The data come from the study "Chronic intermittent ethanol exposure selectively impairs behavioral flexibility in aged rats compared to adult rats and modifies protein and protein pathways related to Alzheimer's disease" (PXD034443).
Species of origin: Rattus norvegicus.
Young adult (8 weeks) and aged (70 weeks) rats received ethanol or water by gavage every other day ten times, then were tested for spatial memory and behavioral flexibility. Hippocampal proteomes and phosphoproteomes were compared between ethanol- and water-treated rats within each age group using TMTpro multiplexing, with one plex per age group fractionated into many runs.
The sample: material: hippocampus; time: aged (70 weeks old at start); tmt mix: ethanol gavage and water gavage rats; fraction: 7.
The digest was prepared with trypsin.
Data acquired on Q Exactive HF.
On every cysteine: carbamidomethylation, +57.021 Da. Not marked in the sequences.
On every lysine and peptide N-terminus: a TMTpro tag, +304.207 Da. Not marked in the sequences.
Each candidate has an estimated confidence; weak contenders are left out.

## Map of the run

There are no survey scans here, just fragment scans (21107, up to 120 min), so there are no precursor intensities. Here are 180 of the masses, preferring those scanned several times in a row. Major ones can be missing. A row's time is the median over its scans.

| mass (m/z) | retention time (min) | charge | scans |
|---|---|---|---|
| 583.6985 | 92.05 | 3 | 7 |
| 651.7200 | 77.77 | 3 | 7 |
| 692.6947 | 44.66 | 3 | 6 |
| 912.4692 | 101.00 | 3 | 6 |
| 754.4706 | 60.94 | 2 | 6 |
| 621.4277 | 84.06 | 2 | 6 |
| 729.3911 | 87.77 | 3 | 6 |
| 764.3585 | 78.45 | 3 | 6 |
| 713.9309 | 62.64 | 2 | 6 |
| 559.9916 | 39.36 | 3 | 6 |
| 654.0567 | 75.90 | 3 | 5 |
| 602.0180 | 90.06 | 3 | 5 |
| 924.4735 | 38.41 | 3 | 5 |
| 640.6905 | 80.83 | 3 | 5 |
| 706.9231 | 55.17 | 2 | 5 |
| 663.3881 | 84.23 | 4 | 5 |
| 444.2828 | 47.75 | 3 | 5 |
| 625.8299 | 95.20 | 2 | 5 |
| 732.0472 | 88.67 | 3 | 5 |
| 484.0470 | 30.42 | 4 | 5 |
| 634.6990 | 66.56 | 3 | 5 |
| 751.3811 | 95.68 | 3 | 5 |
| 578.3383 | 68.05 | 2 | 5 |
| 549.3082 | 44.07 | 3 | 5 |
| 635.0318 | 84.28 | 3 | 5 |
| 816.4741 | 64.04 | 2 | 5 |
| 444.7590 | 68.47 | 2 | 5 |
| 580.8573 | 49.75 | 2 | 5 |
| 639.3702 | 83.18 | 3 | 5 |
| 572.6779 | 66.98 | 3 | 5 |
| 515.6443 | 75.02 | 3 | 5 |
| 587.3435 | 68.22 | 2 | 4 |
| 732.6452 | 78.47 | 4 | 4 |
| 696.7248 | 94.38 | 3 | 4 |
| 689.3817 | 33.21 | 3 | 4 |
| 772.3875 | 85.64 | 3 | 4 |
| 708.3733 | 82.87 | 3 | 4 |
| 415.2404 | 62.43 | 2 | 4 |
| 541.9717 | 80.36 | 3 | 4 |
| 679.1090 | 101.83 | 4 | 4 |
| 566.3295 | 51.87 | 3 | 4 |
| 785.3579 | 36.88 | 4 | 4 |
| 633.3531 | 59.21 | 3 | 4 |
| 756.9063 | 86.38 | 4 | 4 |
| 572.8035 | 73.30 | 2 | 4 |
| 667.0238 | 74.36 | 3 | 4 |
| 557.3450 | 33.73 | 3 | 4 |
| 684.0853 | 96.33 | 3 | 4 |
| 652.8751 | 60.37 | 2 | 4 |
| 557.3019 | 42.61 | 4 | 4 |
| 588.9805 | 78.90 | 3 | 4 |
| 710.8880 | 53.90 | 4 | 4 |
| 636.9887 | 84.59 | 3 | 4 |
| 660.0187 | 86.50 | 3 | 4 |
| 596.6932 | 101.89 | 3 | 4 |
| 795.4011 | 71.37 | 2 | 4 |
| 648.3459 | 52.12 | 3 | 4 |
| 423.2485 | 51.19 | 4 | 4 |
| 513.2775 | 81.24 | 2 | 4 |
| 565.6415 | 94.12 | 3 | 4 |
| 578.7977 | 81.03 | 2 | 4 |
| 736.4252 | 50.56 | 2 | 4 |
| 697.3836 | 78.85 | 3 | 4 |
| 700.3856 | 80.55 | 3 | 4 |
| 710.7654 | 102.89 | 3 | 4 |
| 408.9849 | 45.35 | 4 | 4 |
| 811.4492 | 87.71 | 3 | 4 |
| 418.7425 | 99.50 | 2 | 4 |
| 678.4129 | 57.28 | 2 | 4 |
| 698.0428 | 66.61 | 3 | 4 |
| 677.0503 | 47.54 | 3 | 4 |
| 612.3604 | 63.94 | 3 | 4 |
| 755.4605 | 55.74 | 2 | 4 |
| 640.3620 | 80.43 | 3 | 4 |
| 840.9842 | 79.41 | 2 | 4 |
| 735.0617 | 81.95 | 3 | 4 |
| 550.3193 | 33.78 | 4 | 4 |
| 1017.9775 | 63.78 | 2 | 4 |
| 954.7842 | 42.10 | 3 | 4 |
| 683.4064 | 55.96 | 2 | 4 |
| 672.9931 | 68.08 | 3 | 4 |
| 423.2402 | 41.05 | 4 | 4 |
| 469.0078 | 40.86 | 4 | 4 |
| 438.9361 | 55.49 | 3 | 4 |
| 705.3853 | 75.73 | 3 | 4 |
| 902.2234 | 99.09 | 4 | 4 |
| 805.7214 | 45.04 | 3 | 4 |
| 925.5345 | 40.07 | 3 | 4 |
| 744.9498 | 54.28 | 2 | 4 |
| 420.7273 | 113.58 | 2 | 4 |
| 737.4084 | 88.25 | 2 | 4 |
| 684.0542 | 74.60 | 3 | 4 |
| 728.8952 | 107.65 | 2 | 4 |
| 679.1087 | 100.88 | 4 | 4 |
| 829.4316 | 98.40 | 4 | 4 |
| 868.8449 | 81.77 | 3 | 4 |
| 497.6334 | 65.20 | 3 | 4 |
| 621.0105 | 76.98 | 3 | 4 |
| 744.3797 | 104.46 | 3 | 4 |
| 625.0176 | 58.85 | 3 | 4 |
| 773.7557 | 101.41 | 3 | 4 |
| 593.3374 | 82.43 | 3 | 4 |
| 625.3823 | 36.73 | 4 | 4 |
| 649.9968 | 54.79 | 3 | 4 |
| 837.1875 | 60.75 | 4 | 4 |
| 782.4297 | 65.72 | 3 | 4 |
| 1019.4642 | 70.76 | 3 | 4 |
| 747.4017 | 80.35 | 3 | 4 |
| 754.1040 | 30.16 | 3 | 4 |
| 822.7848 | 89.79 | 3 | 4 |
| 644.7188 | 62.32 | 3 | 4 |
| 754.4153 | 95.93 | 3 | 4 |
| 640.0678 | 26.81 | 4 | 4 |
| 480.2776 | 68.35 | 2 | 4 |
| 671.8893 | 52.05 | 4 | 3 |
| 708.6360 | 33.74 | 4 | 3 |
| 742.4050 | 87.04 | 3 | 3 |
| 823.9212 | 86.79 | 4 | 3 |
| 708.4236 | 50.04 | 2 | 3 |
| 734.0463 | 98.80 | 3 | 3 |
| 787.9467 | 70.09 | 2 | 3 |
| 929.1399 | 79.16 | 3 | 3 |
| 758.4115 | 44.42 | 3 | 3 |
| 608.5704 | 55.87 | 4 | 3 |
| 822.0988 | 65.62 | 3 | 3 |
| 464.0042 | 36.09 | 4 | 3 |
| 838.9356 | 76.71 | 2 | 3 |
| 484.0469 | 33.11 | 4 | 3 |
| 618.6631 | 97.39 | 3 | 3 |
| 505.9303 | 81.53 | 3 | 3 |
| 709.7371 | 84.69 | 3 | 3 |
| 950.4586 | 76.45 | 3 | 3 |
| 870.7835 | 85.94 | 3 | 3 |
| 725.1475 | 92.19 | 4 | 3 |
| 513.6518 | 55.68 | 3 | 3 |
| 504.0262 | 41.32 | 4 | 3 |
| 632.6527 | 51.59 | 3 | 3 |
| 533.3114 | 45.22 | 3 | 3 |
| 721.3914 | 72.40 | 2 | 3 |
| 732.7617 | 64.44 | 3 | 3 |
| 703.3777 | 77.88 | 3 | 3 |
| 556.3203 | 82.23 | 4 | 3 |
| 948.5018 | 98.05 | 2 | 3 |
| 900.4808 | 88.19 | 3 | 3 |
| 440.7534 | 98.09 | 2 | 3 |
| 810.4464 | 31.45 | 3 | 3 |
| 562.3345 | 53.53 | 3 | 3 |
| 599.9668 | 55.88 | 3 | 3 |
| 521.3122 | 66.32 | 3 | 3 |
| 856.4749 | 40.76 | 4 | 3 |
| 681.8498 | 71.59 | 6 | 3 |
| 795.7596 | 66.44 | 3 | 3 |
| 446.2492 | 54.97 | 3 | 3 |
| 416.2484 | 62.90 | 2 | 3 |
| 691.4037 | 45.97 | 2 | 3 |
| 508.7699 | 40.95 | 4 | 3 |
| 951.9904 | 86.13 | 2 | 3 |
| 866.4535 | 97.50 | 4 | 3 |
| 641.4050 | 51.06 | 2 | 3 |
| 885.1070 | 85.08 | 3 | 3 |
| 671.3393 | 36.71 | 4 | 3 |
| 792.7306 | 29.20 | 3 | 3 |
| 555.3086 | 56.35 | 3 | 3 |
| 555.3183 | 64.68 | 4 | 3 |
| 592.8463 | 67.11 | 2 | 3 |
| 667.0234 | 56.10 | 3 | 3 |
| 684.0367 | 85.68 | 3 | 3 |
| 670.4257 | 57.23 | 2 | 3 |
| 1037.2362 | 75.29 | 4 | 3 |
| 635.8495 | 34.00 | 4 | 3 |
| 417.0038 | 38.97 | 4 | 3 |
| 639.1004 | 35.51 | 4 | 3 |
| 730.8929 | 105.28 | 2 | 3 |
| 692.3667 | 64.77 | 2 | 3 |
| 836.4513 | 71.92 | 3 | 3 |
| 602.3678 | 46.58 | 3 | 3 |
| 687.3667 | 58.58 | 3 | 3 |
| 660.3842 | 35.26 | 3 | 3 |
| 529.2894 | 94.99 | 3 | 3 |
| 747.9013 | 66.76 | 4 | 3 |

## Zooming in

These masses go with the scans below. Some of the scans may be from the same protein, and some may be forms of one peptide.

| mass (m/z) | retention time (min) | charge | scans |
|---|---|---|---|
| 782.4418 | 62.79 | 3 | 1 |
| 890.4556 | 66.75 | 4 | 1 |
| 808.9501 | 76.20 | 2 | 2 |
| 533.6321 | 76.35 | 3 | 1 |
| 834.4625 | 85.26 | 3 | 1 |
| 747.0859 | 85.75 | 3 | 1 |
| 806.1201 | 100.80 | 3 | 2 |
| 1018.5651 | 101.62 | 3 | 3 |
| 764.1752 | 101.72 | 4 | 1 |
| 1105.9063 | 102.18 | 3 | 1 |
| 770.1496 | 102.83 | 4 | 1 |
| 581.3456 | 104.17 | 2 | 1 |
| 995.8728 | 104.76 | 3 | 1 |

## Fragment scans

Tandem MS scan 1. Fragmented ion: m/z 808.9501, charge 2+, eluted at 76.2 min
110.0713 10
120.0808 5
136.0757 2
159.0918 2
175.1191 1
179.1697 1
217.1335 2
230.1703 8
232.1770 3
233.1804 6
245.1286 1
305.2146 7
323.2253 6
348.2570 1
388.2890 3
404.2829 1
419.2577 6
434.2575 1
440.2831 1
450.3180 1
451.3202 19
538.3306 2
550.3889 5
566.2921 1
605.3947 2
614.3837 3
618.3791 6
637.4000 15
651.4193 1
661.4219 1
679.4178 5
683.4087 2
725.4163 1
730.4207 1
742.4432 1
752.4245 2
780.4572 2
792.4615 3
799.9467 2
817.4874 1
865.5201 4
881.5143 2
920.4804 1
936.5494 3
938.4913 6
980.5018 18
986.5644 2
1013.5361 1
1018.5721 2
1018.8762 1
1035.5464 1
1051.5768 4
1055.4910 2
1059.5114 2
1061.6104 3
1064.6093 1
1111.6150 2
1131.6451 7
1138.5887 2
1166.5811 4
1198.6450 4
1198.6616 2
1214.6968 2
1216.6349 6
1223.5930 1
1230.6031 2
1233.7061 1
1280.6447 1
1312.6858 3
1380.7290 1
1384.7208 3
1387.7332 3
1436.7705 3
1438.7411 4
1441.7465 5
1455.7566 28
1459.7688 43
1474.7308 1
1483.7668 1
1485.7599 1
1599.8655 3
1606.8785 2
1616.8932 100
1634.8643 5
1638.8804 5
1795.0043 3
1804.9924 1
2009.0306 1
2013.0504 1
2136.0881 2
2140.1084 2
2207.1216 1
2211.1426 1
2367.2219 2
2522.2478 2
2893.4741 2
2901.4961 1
Best hit: NFLEGDWK
Assignment confidence: 99%
Source protein: Endophilin-B2 (Sh3glb2, Q5PPJ9)
Identified fragments:
120.0808  imm(F)
159.0918  imm(W)
305.2146  intact tag
419.2577  b1
451.3202  y1
538.3306  a2
637.4000  y2
651.4193  a3
752.4245  y3
799.9467  p-18^2
920.4804  y5-18
938.4913  y5
980.5018  b6
1051.5768  y6
1138.5887  a7
1166.5811  b7
1198.6450  y7
1616.8932  p

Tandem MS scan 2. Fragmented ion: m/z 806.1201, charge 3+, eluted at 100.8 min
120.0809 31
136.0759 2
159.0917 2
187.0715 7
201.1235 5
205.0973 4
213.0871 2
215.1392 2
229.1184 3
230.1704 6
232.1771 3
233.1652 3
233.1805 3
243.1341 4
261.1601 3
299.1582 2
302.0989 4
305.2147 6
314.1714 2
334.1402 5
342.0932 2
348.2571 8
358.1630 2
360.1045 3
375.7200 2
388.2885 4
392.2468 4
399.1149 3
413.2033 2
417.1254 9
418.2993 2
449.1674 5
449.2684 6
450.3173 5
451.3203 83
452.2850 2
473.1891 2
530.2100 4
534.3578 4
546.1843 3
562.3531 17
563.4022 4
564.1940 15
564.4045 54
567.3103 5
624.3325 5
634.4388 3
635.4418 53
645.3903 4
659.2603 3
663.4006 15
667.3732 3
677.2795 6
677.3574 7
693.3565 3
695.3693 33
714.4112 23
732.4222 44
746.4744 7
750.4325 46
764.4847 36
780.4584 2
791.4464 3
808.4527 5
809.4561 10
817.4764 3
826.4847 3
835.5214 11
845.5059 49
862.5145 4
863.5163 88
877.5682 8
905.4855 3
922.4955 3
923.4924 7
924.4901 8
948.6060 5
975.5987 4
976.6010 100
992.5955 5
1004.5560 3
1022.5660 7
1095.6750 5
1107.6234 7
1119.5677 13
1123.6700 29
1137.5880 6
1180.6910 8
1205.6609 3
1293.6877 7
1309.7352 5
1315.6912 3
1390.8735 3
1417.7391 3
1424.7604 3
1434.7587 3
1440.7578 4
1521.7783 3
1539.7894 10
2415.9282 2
Best hit: SGITSLLFGEDDLEALK
Assignment confidence: 99%
Source protein: Small G protein signaling modulator 3 (Sgsm3, Q6P6R7)
Identified fragments:
120.0809  imm(F)
187.0715  internal GE
201.1235  internal SL
205.0973  internal FG
215.1392  internal IT
229.1184  internal DL
233.1652  internal LF-28
243.1341  internal LE
261.1601  internal LF
302.0989  internal GED
305.2147  intact tag
314.1714  internal LEA
334.1402  internal FGE
342.0932  internal EDD-18
358.1630  internal DLE
360.1045  internal EDD
392.2468  b1
417.1254  internal GEDD
449.1674  internal FGED
449.2684  b2
451.3203  y1
473.1891  internal EDDL
534.3578  a3
562.3531  b3
564.4045  y2
635.4418  y3
645.3903  b4-18
663.4006  b4
732.4222  b5-18
746.4744  y4-18
750.4325  b5
764.4847  y4
835.5214  a6
845.5059  b6-18
863.5163  b6
877.5682  y5
948.6060  a7
976.6010  b7
992.5955  y6
1095.6750  a8
1107.6234  y7
1123.6700  b8
1180.6910  b9
1293.6877  y9
1309.7352  b10
1424.7604  b11
1440.7578  y10
1521.7783  b12-18
1539.7894  b12

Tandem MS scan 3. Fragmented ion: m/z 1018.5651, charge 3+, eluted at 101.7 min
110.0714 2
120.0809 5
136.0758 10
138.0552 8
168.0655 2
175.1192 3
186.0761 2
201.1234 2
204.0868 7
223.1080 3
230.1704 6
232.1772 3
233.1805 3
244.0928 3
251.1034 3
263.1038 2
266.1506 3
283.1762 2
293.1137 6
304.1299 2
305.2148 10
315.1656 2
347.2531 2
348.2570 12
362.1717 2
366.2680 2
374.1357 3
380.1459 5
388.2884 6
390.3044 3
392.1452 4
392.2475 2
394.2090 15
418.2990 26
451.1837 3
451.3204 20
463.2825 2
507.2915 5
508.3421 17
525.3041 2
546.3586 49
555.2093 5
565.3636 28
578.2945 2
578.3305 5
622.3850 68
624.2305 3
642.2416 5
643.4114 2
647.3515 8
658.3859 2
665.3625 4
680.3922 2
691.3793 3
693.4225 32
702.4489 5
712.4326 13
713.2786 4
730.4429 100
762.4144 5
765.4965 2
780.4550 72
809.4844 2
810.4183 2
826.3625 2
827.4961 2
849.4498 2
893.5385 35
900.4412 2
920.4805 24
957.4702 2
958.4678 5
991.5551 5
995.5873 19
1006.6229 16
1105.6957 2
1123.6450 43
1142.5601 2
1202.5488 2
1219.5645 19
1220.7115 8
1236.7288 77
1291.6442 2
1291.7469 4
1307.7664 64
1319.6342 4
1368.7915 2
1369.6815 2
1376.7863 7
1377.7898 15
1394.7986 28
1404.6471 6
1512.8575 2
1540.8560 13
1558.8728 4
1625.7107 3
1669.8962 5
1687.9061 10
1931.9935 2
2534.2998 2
Best hit: IQPSPPAQLASYEFDVLISAGGGK
Assignment confidence: 99%
Source protein: [F-actin]-monooxygenase MICAL1 (Mical1, D3ZBP4)
Identified fragments:
120.0809  imm(F)
136.0758  imm(Y)
201.1234  internal IS
223.1080  internal SY-28
251.1034  internal SY
263.1038  internal FD
266.1506  internal PPA
293.1137  internal YE
305.2148  intact tag
362.1717  internal FDV
374.1357  internal EFD-18
380.1459  internal SYE
390.3044  a1
392.1452  internal EFD
394.2090  internal PPAQ
418.2990  b1
451.1837  internal ASYE
451.3204  y1
507.2915  internal PPAQL
508.3421  y2
546.3586  b2
555.2093  internal YEFD
565.3636  y3
578.2945  internal PSPPAQ
578.3305  internal PPAQLA
622.3850  y4
643.4114  b3
693.4225  y5
702.4489  a4
712.4326  b4-18
730.4429  b4
780.4550  y6
809.4844  b5-18
827.4961  b5
893.5385  y7
995.5873  b7
1006.6229  y8
1105.6957  y9
1123.6450  b8
1220.7115  y10
1236.7288  b9
1307.7664  b10
1376.7863  b11-18
1394.7986  b11

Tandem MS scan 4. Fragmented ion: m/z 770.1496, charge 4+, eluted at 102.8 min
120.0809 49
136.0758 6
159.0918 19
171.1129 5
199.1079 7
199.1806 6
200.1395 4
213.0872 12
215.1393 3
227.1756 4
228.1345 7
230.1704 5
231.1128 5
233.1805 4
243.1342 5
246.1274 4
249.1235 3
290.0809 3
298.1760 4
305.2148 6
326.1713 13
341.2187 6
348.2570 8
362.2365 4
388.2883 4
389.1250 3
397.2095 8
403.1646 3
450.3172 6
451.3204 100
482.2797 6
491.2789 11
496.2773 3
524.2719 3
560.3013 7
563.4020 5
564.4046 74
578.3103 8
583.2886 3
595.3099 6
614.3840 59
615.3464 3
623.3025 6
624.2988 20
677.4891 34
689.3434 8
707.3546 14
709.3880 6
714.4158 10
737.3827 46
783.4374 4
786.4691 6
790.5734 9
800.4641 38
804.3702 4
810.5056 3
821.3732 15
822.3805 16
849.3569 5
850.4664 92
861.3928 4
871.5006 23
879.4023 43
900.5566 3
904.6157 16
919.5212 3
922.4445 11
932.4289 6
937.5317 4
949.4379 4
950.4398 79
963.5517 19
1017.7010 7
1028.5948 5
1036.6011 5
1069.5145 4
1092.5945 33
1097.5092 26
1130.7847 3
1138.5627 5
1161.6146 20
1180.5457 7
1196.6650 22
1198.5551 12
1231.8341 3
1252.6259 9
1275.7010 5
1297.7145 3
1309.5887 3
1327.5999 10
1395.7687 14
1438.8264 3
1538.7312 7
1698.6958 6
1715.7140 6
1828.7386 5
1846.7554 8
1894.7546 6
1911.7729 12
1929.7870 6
Best hit: GESEDGAFTECNNMTLINLLLK
Assignment confidence: 99%
Source protein: UDP-N-acetylglucosamine--dolichyl-phosphate N-acetylglucosaminephosphotransferase (Dpagt1, Q6P4Z8)
Identified fragments:
120.0809  imm(F)
199.1806  internal LI-28
200.1395  internal IN-28
215.1393  internal TL
227.1756  internal LI
228.1345  internal IN
231.1128  internal FT-18
249.1235  internal FT
290.0809  internal EC
305.2148  intact tag
341.2187  internal LIN
362.2365  b1
389.1250  internal CNN
451.3204  y1
491.2789  b2
560.3013  b3-18
564.4046  y2
578.3103  b3
677.4891  y3
689.3434  b4-18
707.3546  b4
790.5734  y4
804.3702  b5-18
822.3805  b5
861.3928  b6-18
879.4023  b6
904.6157  y5
922.4445  a7
932.4289  b7-18
950.4398  b7
1017.7010  y6
1069.5145  a8
1097.5092  b8
1130.7847  y7
1180.5457  b9-18
1198.5551  b9
1231.8341  y8
1309.5887  b10-18
1327.5999  b10
1698.6958  b13-17
1715.7140  b13
1828.7386  b14-18
1846.7554  b14
1929.7870  b15-18

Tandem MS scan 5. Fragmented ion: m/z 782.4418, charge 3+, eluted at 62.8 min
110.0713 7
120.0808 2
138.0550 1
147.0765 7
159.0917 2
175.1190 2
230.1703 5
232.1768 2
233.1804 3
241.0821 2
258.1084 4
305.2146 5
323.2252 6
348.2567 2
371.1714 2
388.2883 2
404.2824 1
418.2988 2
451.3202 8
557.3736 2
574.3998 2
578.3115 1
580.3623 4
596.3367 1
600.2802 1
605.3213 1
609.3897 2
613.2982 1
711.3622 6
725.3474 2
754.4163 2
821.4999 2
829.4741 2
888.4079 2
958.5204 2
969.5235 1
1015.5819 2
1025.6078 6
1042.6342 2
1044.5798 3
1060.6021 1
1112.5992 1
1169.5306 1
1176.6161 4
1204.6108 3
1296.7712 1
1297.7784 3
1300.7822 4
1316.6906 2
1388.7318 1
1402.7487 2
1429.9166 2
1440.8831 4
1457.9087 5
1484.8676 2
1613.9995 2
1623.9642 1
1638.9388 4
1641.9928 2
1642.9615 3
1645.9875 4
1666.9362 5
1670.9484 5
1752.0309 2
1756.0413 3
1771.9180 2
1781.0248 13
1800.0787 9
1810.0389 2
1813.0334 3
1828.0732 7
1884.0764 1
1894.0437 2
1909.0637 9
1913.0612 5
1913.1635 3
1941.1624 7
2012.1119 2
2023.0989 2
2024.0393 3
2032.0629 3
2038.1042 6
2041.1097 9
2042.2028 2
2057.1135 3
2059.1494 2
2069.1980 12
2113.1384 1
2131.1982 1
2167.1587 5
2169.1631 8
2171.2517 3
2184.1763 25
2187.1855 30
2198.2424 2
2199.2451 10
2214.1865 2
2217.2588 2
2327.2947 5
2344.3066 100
Best hit: LRPPGAEKPSWLEEQ
Assignment confidence: 90%
Source protein: Arfaptin-2 (Arfip2, Q6AY65)
Identified fragments:
147.0765  y1
159.0917  imm(W)
258.1084  y2-18
305.2146  intact tag
418.2988  b1
557.3736  b2-17
574.3998  b2
821.4999  b10^2
888.4079  y7
1025.6078  b7
1429.9166  a8
1440.8831  b8-17
1457.9087  b8
1613.9995  a10
1641.9928  b10
1771.9180  y13
1800.0787  a11
1828.0732  b11
1913.1635  a12
1941.1624  b12
2171.2517  a14
2199.2451  b14

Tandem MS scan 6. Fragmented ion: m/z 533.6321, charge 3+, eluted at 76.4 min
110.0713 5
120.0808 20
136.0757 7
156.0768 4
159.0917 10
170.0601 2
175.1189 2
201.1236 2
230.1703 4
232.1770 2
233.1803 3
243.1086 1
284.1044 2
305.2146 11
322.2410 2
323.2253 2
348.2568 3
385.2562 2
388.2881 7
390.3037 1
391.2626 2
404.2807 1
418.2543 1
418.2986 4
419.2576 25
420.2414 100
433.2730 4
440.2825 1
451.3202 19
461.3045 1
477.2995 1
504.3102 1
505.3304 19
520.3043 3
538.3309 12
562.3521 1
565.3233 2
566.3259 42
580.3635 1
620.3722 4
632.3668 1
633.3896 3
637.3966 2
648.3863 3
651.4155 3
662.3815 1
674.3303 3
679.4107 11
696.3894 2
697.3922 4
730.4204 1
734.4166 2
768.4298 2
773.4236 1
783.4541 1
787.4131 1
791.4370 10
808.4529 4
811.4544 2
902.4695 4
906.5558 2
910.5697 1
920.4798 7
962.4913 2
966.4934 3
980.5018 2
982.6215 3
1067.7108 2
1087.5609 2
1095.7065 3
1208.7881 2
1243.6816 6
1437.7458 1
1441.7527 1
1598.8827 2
Compared with scan 1, the neutral mass is about 18.01 Da lighter. Recurring here: scan 1's b1, y1 and y2. Shifted by that mass: that scan's b6 to 962.4913, y3 to 734.4166, y5 to 920.4798.
Best hit: NFLEGD[Dehydrated]WK
Assignment confidence: 90%
Source protein: Endophilin-B2 (Sh3glb2, Q5PPJ9)
Identified fragments:
120.0808  imm(F)
159.0917  imm(W)
284.1044  internal D[Dehydrated]W
305.2146  intact tag
391.2626  a1
419.2576  b1
451.3202  y1
538.3309  a2
566.3259  b2
620.3722  y2-17
637.3966  y2
651.4155  a3
662.3815  b3-17
679.4107  b3
734.4166  y3
773.4236  y4-18
791.4370  y4
808.4529  b4
902.4695  y5-18
920.4798  y5
962.4913  b6
1598.8827  p

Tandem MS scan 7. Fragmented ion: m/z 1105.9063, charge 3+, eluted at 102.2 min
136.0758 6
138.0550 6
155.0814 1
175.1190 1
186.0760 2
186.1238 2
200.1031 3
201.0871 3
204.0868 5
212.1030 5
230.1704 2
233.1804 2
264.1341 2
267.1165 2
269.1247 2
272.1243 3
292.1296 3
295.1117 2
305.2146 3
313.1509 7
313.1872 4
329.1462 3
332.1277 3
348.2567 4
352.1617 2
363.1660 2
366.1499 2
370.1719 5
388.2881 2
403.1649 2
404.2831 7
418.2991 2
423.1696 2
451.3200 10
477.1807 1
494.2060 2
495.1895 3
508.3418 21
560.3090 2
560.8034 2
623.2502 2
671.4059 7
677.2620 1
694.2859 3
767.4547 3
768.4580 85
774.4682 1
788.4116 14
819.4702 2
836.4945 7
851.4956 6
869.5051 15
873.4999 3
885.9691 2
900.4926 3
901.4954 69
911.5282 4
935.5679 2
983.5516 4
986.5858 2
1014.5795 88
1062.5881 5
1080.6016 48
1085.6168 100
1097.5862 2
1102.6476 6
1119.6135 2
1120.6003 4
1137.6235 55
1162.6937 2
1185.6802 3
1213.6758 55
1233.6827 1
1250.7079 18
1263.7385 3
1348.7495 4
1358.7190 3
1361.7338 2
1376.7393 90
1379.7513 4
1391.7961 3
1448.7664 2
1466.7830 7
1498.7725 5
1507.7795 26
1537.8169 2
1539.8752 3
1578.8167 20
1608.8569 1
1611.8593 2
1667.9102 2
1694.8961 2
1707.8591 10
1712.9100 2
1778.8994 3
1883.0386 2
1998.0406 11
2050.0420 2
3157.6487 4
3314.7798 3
Best hit: VTN[Ammonia-loss]GELLAQYMAEAASELGPNTPYGK
Assignment confidence: 70%
Source protein: Endophilin-B2 (Sh3glb2, Q5PPJ9), if the peptide is right
Identified fragments:
136.0758  imm(Y)
155.0814  internal GP
200.1031  internal AQ
201.0871  internal AE
212.1030  internal PN
264.1341  internal QY-28
267.1165  internal YM-28
269.1247  internal GPN
272.1243  internal AEA
292.1296  internal QY
295.1117  internal YM
305.2146  intact tag
313.1509  internal PNT
313.1872  internal LAQ
332.1277  internal MAE
363.1660  internal AQY
366.1499  internal YMA
370.1719  internal GPNT
403.1649  internal MAEA
404.2831  b1
423.1696  internal QYM
451.3200  y1
494.2060  internal AQYM
495.1895  internal YMAE
508.3418  y2
560.3090  y8-18^2
560.8034  y8-17^2
671.4059  y3
768.4580  y4
788.4116  b5
851.4956  y5-18
869.5051  y5
873.4999  a6
901.4954  b6
983.5516  y6
986.5858  a7
1014.5795  b7
1062.5881  y7-18
1080.6016  y7
1085.6168  b8
1119.6135  y8-18
1120.6003  y8-17
1137.6235  y8
1185.6802  a9
1213.6758  b9
1233.6827  y9-17
1250.7079  y9
1348.7495  a10
1358.7190  b10-18
1361.7338  y10-18
1376.7393  b10
1379.7513  y10
1448.7664  y11-18
1466.7830  y11
1507.7795  b11
1537.8169  y12
1578.8167  b12
1608.8569  y13
1707.8591  b13
1778.8994  b14

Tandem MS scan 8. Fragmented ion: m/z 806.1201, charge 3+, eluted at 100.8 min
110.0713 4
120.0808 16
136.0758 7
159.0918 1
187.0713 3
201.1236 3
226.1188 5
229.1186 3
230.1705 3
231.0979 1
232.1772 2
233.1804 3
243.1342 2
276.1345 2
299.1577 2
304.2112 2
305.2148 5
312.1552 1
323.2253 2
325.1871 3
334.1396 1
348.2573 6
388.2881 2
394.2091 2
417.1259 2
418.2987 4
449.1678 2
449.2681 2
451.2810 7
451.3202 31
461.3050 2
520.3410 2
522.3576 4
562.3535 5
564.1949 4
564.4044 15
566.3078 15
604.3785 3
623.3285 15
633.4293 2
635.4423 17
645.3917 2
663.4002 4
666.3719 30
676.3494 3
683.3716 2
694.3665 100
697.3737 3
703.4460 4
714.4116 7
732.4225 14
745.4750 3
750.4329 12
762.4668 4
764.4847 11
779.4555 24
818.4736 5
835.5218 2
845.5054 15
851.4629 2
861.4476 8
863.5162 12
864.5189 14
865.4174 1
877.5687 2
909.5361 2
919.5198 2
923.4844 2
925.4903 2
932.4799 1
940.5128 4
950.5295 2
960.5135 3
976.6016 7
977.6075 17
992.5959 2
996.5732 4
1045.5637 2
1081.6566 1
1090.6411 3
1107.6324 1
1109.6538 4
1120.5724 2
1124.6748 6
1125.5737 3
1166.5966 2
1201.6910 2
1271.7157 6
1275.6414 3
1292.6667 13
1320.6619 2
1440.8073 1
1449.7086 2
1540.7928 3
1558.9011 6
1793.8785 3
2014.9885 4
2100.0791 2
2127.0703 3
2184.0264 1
The same precursor as scan 2 and at about the same time. Shared peaks include scan 2's b7, y1, y2, y3, y4, y5, y6 and y7.
Best hit: SGITSLLFGEDDLEALK
Assignment confidence: 99%
Source protein: Small G protein signaling modulator 3 (Sgsm3, Q6P6R7)
Identified fragments:
120.0808  imm(F)
305.2148  intact tag
334.1396  internal FGE
417.1259  internal GEDD
449.1678  internal FGED
449.2681  b2
451.3202  y1
562.3535  b3
564.4044  y2
635.4423  y3
645.3917  b4-18
663.4002  b4
732.4225  b5-18
750.4329  b5
764.4847  y4
835.5218  a6
845.5054  b6-18
863.5162  b6
864.5189  b6+i
877.5687  y5
976.6016  b7
992.5959  y6
1107.6324  y7

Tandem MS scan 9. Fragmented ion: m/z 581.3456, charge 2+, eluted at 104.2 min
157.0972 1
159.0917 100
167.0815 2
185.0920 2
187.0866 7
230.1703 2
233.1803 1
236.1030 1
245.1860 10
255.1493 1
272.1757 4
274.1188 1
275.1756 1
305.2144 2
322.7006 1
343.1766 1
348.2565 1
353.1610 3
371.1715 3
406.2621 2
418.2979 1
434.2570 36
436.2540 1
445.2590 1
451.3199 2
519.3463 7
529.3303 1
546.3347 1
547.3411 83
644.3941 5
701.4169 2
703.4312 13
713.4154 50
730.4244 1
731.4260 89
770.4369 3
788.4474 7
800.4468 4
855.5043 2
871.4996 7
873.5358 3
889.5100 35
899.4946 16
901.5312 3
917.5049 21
Best hit: ELPSWIL
Assignment confidence: 45%
Other possibilities: ELPSWII [45%]
Leucine and isoleucine cannot be told apart here.
Source protein: SWI/SNF-related matrix-associated actin-dependent regulator of chromatin subfamily A member 4 (Smarca4, Q8K1P7) (or a close relative)
Identified fragments for the leading candidate:
157.0972  internal PS-28
159.0917  imm(W)
167.0815  internal PS-18
185.0920  internal PS
245.1860  y2
274.1188  internal SW
305.2144  intact tag
353.1610  internal PSW-18
371.1715  internal PSW
406.2621  a1
434.2570  b1
519.3463  a2
529.3303  b2-18
547.3411  b2
644.3941  b3
703.4312  a4
713.4154  b4-18
731.4260  b4
889.5100  a5
899.4946  b5-18
917.5049  b5

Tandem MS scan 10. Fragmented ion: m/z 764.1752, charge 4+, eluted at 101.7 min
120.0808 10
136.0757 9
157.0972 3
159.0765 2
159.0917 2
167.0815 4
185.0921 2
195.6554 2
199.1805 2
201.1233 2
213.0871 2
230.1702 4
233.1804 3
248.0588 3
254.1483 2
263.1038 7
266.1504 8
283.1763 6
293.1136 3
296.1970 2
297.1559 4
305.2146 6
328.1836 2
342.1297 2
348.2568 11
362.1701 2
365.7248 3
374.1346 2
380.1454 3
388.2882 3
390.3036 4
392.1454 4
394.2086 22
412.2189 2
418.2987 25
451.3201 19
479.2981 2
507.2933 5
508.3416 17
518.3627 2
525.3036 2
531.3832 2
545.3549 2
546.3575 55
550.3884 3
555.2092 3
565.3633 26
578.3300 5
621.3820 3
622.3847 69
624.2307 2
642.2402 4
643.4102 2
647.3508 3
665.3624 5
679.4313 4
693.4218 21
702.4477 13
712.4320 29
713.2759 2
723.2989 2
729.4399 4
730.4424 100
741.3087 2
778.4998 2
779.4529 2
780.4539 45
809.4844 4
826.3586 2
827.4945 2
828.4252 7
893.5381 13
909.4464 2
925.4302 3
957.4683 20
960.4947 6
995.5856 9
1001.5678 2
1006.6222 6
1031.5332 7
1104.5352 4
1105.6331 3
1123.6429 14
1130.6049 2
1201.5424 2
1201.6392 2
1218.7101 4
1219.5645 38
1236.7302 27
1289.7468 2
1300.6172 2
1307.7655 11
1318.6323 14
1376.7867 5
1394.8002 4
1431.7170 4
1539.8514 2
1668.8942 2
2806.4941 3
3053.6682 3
The same neutral mass as scan 3, in a different charge state and at about the same time. The peaks in common include scan 3's y1, y2, y3, y4, y5, y6, y7 and y8.
Best hit: IQPSPPAQLASYEFDVLISAGGGK
Assignment confidence: 99%
Source protein: [F-actin]-monooxygenase MICAL1 (Mical1, D3ZBP4)
Identified fragments:
120.0808  imm(F)
136.0757  imm(Y)
157.0972  internal PS-28
159.0765  internal AS
167.0815  internal PS-18
185.0921  internal PS
201.1233  internal IS
263.1038  internal FD
266.1504  internal PPA
293.1136  internal YE
297.1559  internal PAQ
305.2146  intact tag
362.1701  internal FDV
374.1346  internal EFD-18
380.1454  internal SYE
390.3036  a1
392.1454  internal EFD
394.2086  internal PPAQ
418.2987  b1
451.3201  y1
507.2933  internal PPAQL
508.3416  y2
518.3627  a2
546.3575  b2
555.2092  internal YEFD
565.3633  y3
578.3300  internal PPAQLA
622.3847  y4
643.4102  b3
693.4218  y5
702.4477  a4
712.4320  b4-18
730.4424  b4
780.4539  y6
809.4844  b5-18
827.4945  b5
893.5381  y7
995.5856  b7
1006.6222  y8
1105.6331  b8-18
1123.6429  b8
1218.7101  b9-18
1236.7302  b9
1289.7468  b10-18
1307.7655  b10
1376.7867  b11-18
1394.8002  b11
1539.8514  b12-18
1668.8942  b13-18
3053.6682  p

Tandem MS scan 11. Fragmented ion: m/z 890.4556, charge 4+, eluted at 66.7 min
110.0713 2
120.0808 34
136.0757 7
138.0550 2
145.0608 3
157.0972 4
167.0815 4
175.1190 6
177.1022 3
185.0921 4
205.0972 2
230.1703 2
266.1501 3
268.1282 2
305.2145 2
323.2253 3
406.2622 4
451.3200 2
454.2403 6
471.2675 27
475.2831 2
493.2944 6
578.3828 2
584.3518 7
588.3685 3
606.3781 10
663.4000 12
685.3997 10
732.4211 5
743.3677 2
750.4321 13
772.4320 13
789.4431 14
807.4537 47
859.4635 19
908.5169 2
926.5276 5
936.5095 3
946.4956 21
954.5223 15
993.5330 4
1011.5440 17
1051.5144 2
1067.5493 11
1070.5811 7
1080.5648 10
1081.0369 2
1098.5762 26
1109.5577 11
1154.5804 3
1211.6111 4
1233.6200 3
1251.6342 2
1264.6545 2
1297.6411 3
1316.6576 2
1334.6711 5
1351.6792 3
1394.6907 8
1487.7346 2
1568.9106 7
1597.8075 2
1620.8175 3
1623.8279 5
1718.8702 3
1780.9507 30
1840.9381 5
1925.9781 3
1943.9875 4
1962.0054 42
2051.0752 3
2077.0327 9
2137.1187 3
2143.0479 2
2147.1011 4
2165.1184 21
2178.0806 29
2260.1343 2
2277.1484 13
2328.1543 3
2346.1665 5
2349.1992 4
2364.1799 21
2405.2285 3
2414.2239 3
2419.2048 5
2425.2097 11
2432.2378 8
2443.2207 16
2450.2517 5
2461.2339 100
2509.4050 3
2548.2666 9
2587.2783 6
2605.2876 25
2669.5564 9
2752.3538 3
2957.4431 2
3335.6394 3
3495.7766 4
Best hit: TSLGSGFGSPSVTDSRPLNPSTYSSSTLPAQR
Assignment confidence: 99%
Source protein: Plakophilin 4 (Pkp4, F1M2K6)
Identified fragments:
120.0808  imm(F)
136.0757  imm(Y)
145.0608  internal GS
157.0972  internal SP-28
167.0815  internal SP-18
175.1190  y1
177.1022  internal GF-28
185.0921  internal SP
205.0972  internal GF
305.2145  intact tag
406.2622  b1
454.2403  y4-17
471.2675  y4
475.2831  b2-18
493.2944  b2
578.3828  a3
584.3518  y5
588.3685  b3-18
606.3781  b3
663.4000  b4
685.3997  y6
732.4211  b5-18
750.4321  b5
772.4320  y7
789.4431  b6-18
807.4537  b6
859.4635  y8
926.5276  a7
936.5095  b7-18
946.4956  y9
954.5223  b7
993.5330  b8-18
1011.5440  b8
1070.5811  a9
1080.5648  b9-18
1081.0369  y20-17^2
1098.5762  b9
1109.5577  y10
1264.6545  b11-18
1297.6411  y12
1394.6907  y13
1597.8075  b14
1718.8702  y16
1840.9381  b16
1943.9875  y18-18
1962.0054  y18
2051.0752  b18
2077.0327  y19
2137.1187  a19
2147.1011  b19-18
2165.1184  b19
2178.0806  y20
2260.1343  y21-17
2277.1484  y21
2346.1665  y22-18
2349.1992  b21
2364.1799  y22
2432.2378  b22-18
2443.2207  y23-18
2450.2517  b22
2461.2339  y23
2548.2666  y24
2587.2783  y25-18
2605.2876  y25
2752.3538  y26
2957.4431  b27-18

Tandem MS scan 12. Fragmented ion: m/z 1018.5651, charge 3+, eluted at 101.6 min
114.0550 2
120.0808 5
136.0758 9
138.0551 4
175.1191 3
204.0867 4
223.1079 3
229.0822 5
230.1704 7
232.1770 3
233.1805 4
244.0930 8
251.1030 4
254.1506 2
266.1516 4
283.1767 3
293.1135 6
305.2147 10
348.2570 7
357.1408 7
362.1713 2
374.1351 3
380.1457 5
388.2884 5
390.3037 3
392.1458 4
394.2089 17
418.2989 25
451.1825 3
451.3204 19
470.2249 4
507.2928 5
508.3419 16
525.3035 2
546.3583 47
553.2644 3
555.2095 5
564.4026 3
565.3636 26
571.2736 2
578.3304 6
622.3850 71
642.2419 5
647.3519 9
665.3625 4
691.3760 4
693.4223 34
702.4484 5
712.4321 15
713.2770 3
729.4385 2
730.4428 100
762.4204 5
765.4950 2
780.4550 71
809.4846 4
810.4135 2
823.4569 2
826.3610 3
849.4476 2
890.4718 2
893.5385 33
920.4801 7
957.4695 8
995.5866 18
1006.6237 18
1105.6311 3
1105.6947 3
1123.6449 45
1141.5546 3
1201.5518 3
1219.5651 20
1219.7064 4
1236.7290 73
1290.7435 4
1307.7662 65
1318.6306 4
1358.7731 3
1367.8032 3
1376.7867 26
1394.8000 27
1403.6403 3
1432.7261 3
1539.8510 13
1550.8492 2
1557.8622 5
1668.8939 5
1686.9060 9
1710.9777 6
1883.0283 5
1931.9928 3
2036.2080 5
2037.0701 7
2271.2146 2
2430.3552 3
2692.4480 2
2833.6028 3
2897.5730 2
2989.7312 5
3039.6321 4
Same precursor as scan 3 and at about the same time. The peaks in common include scan 3's y2, y3, y4, y5, y6, y7, y8 and y9.
Best hit: IQPSPPAQLASYEFDVLISAGGGK
Assignment confidence: 99%
Source protein: [F-actin]-monooxygenase MICAL1 (Mical1, D3ZBP4)
Identified fragments:
120.0808  imm(F)
136.0758  imm(Y)
223.1079  internal SY-28
251.1030  internal SY
266.1516  internal PPA
293.1135  internal YE
305.2147  intact tag
362.1713  internal FDV
374.1351  internal EFD-18
380.1457  internal SYE
390.3037  a1
392.1458  internal EFD
394.2089  internal PPAQ
418.2989  b1
451.1825  internal ASYE
451.3204  y1
507.2928  internal PPAQL
508.3419  y2
546.3583  b2
555.2095  internal YEFD
565.3636  y3
578.3304  internal PPAQLA
622.3850  y4
693.4223  y5
702.4484  a4
712.4321  b4-18
730.4428  b4
780.4550  y6
809.4846  b5-18
893.5385  y7
995.5866  b7
1006.6237  y8
1105.6311  b8-18
1105.6947  y9
1123.6449  b8
1219.7064  b9-17
1236.7290  b9
1290.7435  b10-17
1307.7662  b10
1376.7867  b11-18
1394.8000  b11
1539.8510  b12-18
1557.8622  b12
1668.8939  b13-18
1686.9060  b13

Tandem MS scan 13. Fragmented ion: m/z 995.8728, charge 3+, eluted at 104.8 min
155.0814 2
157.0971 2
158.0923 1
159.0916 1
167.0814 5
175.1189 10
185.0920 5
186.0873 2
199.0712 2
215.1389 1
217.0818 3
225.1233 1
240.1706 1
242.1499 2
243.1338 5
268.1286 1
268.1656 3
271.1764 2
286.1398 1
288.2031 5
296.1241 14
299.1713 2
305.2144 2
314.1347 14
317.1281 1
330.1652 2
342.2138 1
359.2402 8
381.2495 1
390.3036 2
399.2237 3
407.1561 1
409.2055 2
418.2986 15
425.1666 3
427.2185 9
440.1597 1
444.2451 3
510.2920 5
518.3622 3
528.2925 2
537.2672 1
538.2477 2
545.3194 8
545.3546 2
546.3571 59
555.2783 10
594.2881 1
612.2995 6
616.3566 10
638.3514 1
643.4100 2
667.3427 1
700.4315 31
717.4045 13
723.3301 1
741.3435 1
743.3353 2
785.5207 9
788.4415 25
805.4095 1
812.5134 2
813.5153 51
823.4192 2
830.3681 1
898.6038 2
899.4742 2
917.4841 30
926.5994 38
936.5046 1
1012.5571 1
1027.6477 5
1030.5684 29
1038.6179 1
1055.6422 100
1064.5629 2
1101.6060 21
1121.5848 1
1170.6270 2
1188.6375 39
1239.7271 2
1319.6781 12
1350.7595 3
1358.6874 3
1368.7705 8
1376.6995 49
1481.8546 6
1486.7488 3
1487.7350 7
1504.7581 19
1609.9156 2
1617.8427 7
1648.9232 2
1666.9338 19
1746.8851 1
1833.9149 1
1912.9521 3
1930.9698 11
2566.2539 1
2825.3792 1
Best hit: LQPGLLEPSELQGMSALEATAWALR
Assignment confidence: 99%
Source protein: [F-actin]-monooxygenase MICAL1 (Mical1, D3ZBP4)
Identified fragments:
155.0814  internal PG
157.0971  internal PS-28
158.0923  y1-17
159.0916  imm(W)
167.0814  internal PS-18
175.1189  y1
185.0920  internal PS
186.0873  internal QG
199.0712  internal SE-18
215.1389  internal LE-28
217.0818  internal SE
225.1233  internal LE-18
242.1499  internal LQ
243.1338  internal LE
268.1656  internal PGL
271.1764  y2-17
288.2031  y2
296.1241  internal EPS-18
299.1713  internal LQG
305.2144  intact tag
314.1347  internal EPS
317.1281  internal QGM
330.1652  internal SEL
342.2138  y3-17
359.2402  y3
381.2495  internal PGLL
390.3036  a1
418.2986  b1
427.2185  internal LEPS
510.2920  internal PGLLE
518.3622  a2
528.2925  y4-17
545.3194  y4
546.3571  b2
555.2783  internal PSELQ
612.2995  internal PSELQG
616.3566  y5
643.4100  b3
700.4315  b4
717.4045  y6
785.5207  a5
788.4415  y7
813.5153  b5
898.6038  a6
899.4742  y8-18
917.4841  y8
926.5994  b6
1012.5571  y9-18
1027.6477  a7
1030.5684  y9
1038.6179  b7-17
1055.6422  b7
1101.6060  y10
1170.6270  y11-18
1188.6375  y11
1239.7271  b9
1319.6781  y12
1350.7595  b10-18
1358.6874  y13-18
1368.7705  b10
1376.6995  y13
1481.8546  b11
1486.7488  y14-18
1487.7350  y14-17
1504.7581  y14
1609.9156  b12
1617.8427  y15
1648.9232  b13-18
1666.9338  b13
1746.8851  y16
1833.9149  y17
1912.9521  y18-18
1930.9698  y18

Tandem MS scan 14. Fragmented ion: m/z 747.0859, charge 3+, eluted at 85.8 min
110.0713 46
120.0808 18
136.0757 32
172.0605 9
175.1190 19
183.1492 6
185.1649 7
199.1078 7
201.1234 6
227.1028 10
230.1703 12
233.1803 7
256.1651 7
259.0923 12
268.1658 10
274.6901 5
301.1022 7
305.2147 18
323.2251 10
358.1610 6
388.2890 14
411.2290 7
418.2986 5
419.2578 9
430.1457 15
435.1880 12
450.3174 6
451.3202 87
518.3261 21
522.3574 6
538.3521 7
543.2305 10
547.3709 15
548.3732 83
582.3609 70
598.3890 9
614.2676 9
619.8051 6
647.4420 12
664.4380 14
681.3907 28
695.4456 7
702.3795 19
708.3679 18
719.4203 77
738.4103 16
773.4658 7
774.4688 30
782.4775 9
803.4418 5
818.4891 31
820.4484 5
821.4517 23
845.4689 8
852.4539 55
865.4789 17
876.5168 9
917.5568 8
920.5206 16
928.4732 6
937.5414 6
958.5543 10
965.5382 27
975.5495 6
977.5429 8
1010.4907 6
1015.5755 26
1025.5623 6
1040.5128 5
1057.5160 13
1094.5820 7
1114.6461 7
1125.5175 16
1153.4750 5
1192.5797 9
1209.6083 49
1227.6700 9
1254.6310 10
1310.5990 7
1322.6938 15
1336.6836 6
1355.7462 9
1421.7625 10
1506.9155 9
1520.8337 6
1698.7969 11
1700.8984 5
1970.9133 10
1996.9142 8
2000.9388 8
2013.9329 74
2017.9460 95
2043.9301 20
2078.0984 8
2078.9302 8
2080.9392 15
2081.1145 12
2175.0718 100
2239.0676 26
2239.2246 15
Best hit: NVYGNIEDLVVHMK
Assignment confidence: 99%
Source protein: Alkyldihydroxyacetonephosphate synthase, peroxisomal (Agps, Q9EQR2)
Identified fragments:
110.0713  imm(H)
136.0757  imm(Y)
305.2147  intact tag
358.1610  internal IED
419.2578  b1
451.3202  y1
518.3261  b2
582.3609  y2
681.3907  b3
719.4203  y3
738.4103  b4
818.4891  y4
820.4484  b12-18^2
852.4539  b5
917.5568  y5
937.5414  a6
965.5382  b6
1094.5820  b7
1192.5797  b8-17
1209.6083  b8
1322.6938  b9
1421.7625  b10
1520.8337  b11

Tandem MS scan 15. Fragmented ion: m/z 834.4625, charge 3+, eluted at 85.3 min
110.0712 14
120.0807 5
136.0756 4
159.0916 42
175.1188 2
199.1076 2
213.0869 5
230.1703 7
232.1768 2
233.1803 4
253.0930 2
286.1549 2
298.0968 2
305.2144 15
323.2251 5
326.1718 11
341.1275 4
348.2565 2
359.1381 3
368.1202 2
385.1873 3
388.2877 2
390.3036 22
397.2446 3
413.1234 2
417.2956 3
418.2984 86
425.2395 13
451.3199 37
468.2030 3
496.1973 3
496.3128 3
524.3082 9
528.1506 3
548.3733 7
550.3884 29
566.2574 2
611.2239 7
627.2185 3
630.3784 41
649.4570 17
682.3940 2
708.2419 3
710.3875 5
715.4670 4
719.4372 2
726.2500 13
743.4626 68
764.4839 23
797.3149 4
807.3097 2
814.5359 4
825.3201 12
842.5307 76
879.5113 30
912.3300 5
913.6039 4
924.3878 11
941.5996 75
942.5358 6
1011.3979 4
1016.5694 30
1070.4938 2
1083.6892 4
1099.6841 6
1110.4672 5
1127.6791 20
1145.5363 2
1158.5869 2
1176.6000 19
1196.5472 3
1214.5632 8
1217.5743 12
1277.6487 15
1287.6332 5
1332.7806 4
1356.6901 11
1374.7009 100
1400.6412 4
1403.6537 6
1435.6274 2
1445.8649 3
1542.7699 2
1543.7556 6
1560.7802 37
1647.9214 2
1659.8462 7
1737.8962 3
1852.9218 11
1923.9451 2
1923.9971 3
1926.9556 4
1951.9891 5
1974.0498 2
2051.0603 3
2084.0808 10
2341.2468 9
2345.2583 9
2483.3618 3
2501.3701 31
Best hit: IPDIVVWPTCHDDVVK
Assignment confidence: 99%
Source protein: Alkyldihydroxyacetonephosphate synthase, peroxisomal (Agps, Q9EQR2)
Identified fragments:
110.0712  imm(H)
159.0916  imm(W)
199.1076  internal PT
213.0869  internal PD
253.0930  internal HD
286.1549  internal VW
298.0968  internal CH
305.2144  intact tag
326.1718  internal PDI
341.1275  internal PTC-18
359.1381  internal PTC
368.1202  internal HDD
385.1873  internal WPT
390.3036  a1
413.1234  internal CHD
418.2984  b1
425.2395  internal PDIV
451.3199  y1
496.1973  internal PTCH
524.3082  internal PDIVV
528.1506  internal CHDD
550.3884  y2
611.2239  internal PTCHD
630.3784  b3
649.4570  y3
710.3875  internal PDIVVW
715.4670  a4
726.2500  internal PTCHDD
743.4626  b4
764.4839  y4
814.5359  a5
842.5307  b5
879.5113  y5
913.6039  a6
941.5996  b6
1016.5694  y6
1099.6841  a7
1127.6791  b7
1158.5869  y7-18
1176.6000  y7
1277.6487  y8
1356.6901  y9-18
1374.7009  y9
1542.7699  y10-18
1543.7556  y10-17
1560.7802  y10
1659.8462  y11
1737.8962  b12
1852.9218  b13
1923.9971  a14
1951.9891  b14
2051.0603  b15
2084.0808  y15
2501.3701  p

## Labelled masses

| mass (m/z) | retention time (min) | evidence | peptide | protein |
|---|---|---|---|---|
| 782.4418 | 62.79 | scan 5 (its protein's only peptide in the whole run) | LRPPGAEKPSWLEEQ | Arfip2 (rests on one peptide) |
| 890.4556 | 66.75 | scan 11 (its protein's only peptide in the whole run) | TSLGSGFGSPSVTDSRPLNPSTYSSSTLPAQR | Pkp4 (rests on one peptide) |
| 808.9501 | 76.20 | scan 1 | NFLEGDWK | Sh3glb2 |
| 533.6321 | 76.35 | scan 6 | NFLEGD[Dehydrated]WK | Sh3glb2 |
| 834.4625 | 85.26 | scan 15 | IPDIVVWPTCHDDVVK | Agps |
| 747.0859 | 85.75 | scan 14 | NVYGNIEDLVVHMK | Agps |
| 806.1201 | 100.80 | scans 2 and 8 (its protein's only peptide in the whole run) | SGITSLLFGEDDLEALK | Sgsm3 (rests on one peptide) |
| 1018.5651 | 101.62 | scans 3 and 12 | IQPSPPAQLASYEFDVLISAGGGK | Mical1 |
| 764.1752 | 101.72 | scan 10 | IQPSPPAQLASYEFDVLISAGGGK | Mical1 |
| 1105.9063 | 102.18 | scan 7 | VTN[Ammonia-loss]GELLAQYMAEAASELGPNTPYGK (uncertain) | Sh3glb2, if the peptide is right |
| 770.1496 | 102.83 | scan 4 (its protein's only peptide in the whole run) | GESEDGAFTECNNMTLINLLLK | Dpagt1 (rests on one peptide) |
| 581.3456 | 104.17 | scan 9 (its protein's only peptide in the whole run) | ELPSWIL (I or L uncertain) | Smarca4 (or a close relative) (rests on one peptide) |
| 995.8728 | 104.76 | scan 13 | LQPGLLEPSELQGMSALEATAWALR | Mical1 |

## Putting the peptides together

- Scans 3, 10, 12 and 13: 2 peptides of [F-actin]-monooxygenase MICAL1 (Mical1, D3ZBP4). These scans cover residues 198-221 and 549-573 of its 1047 residues.
- Scans 14 and 15: 2 peptides of Alkyldihydroxyacetonephosphate synthase, peroxisomal (Agps, Q9EQR2). These scans cover residues 191-206 and 310-323 of its 644 residues.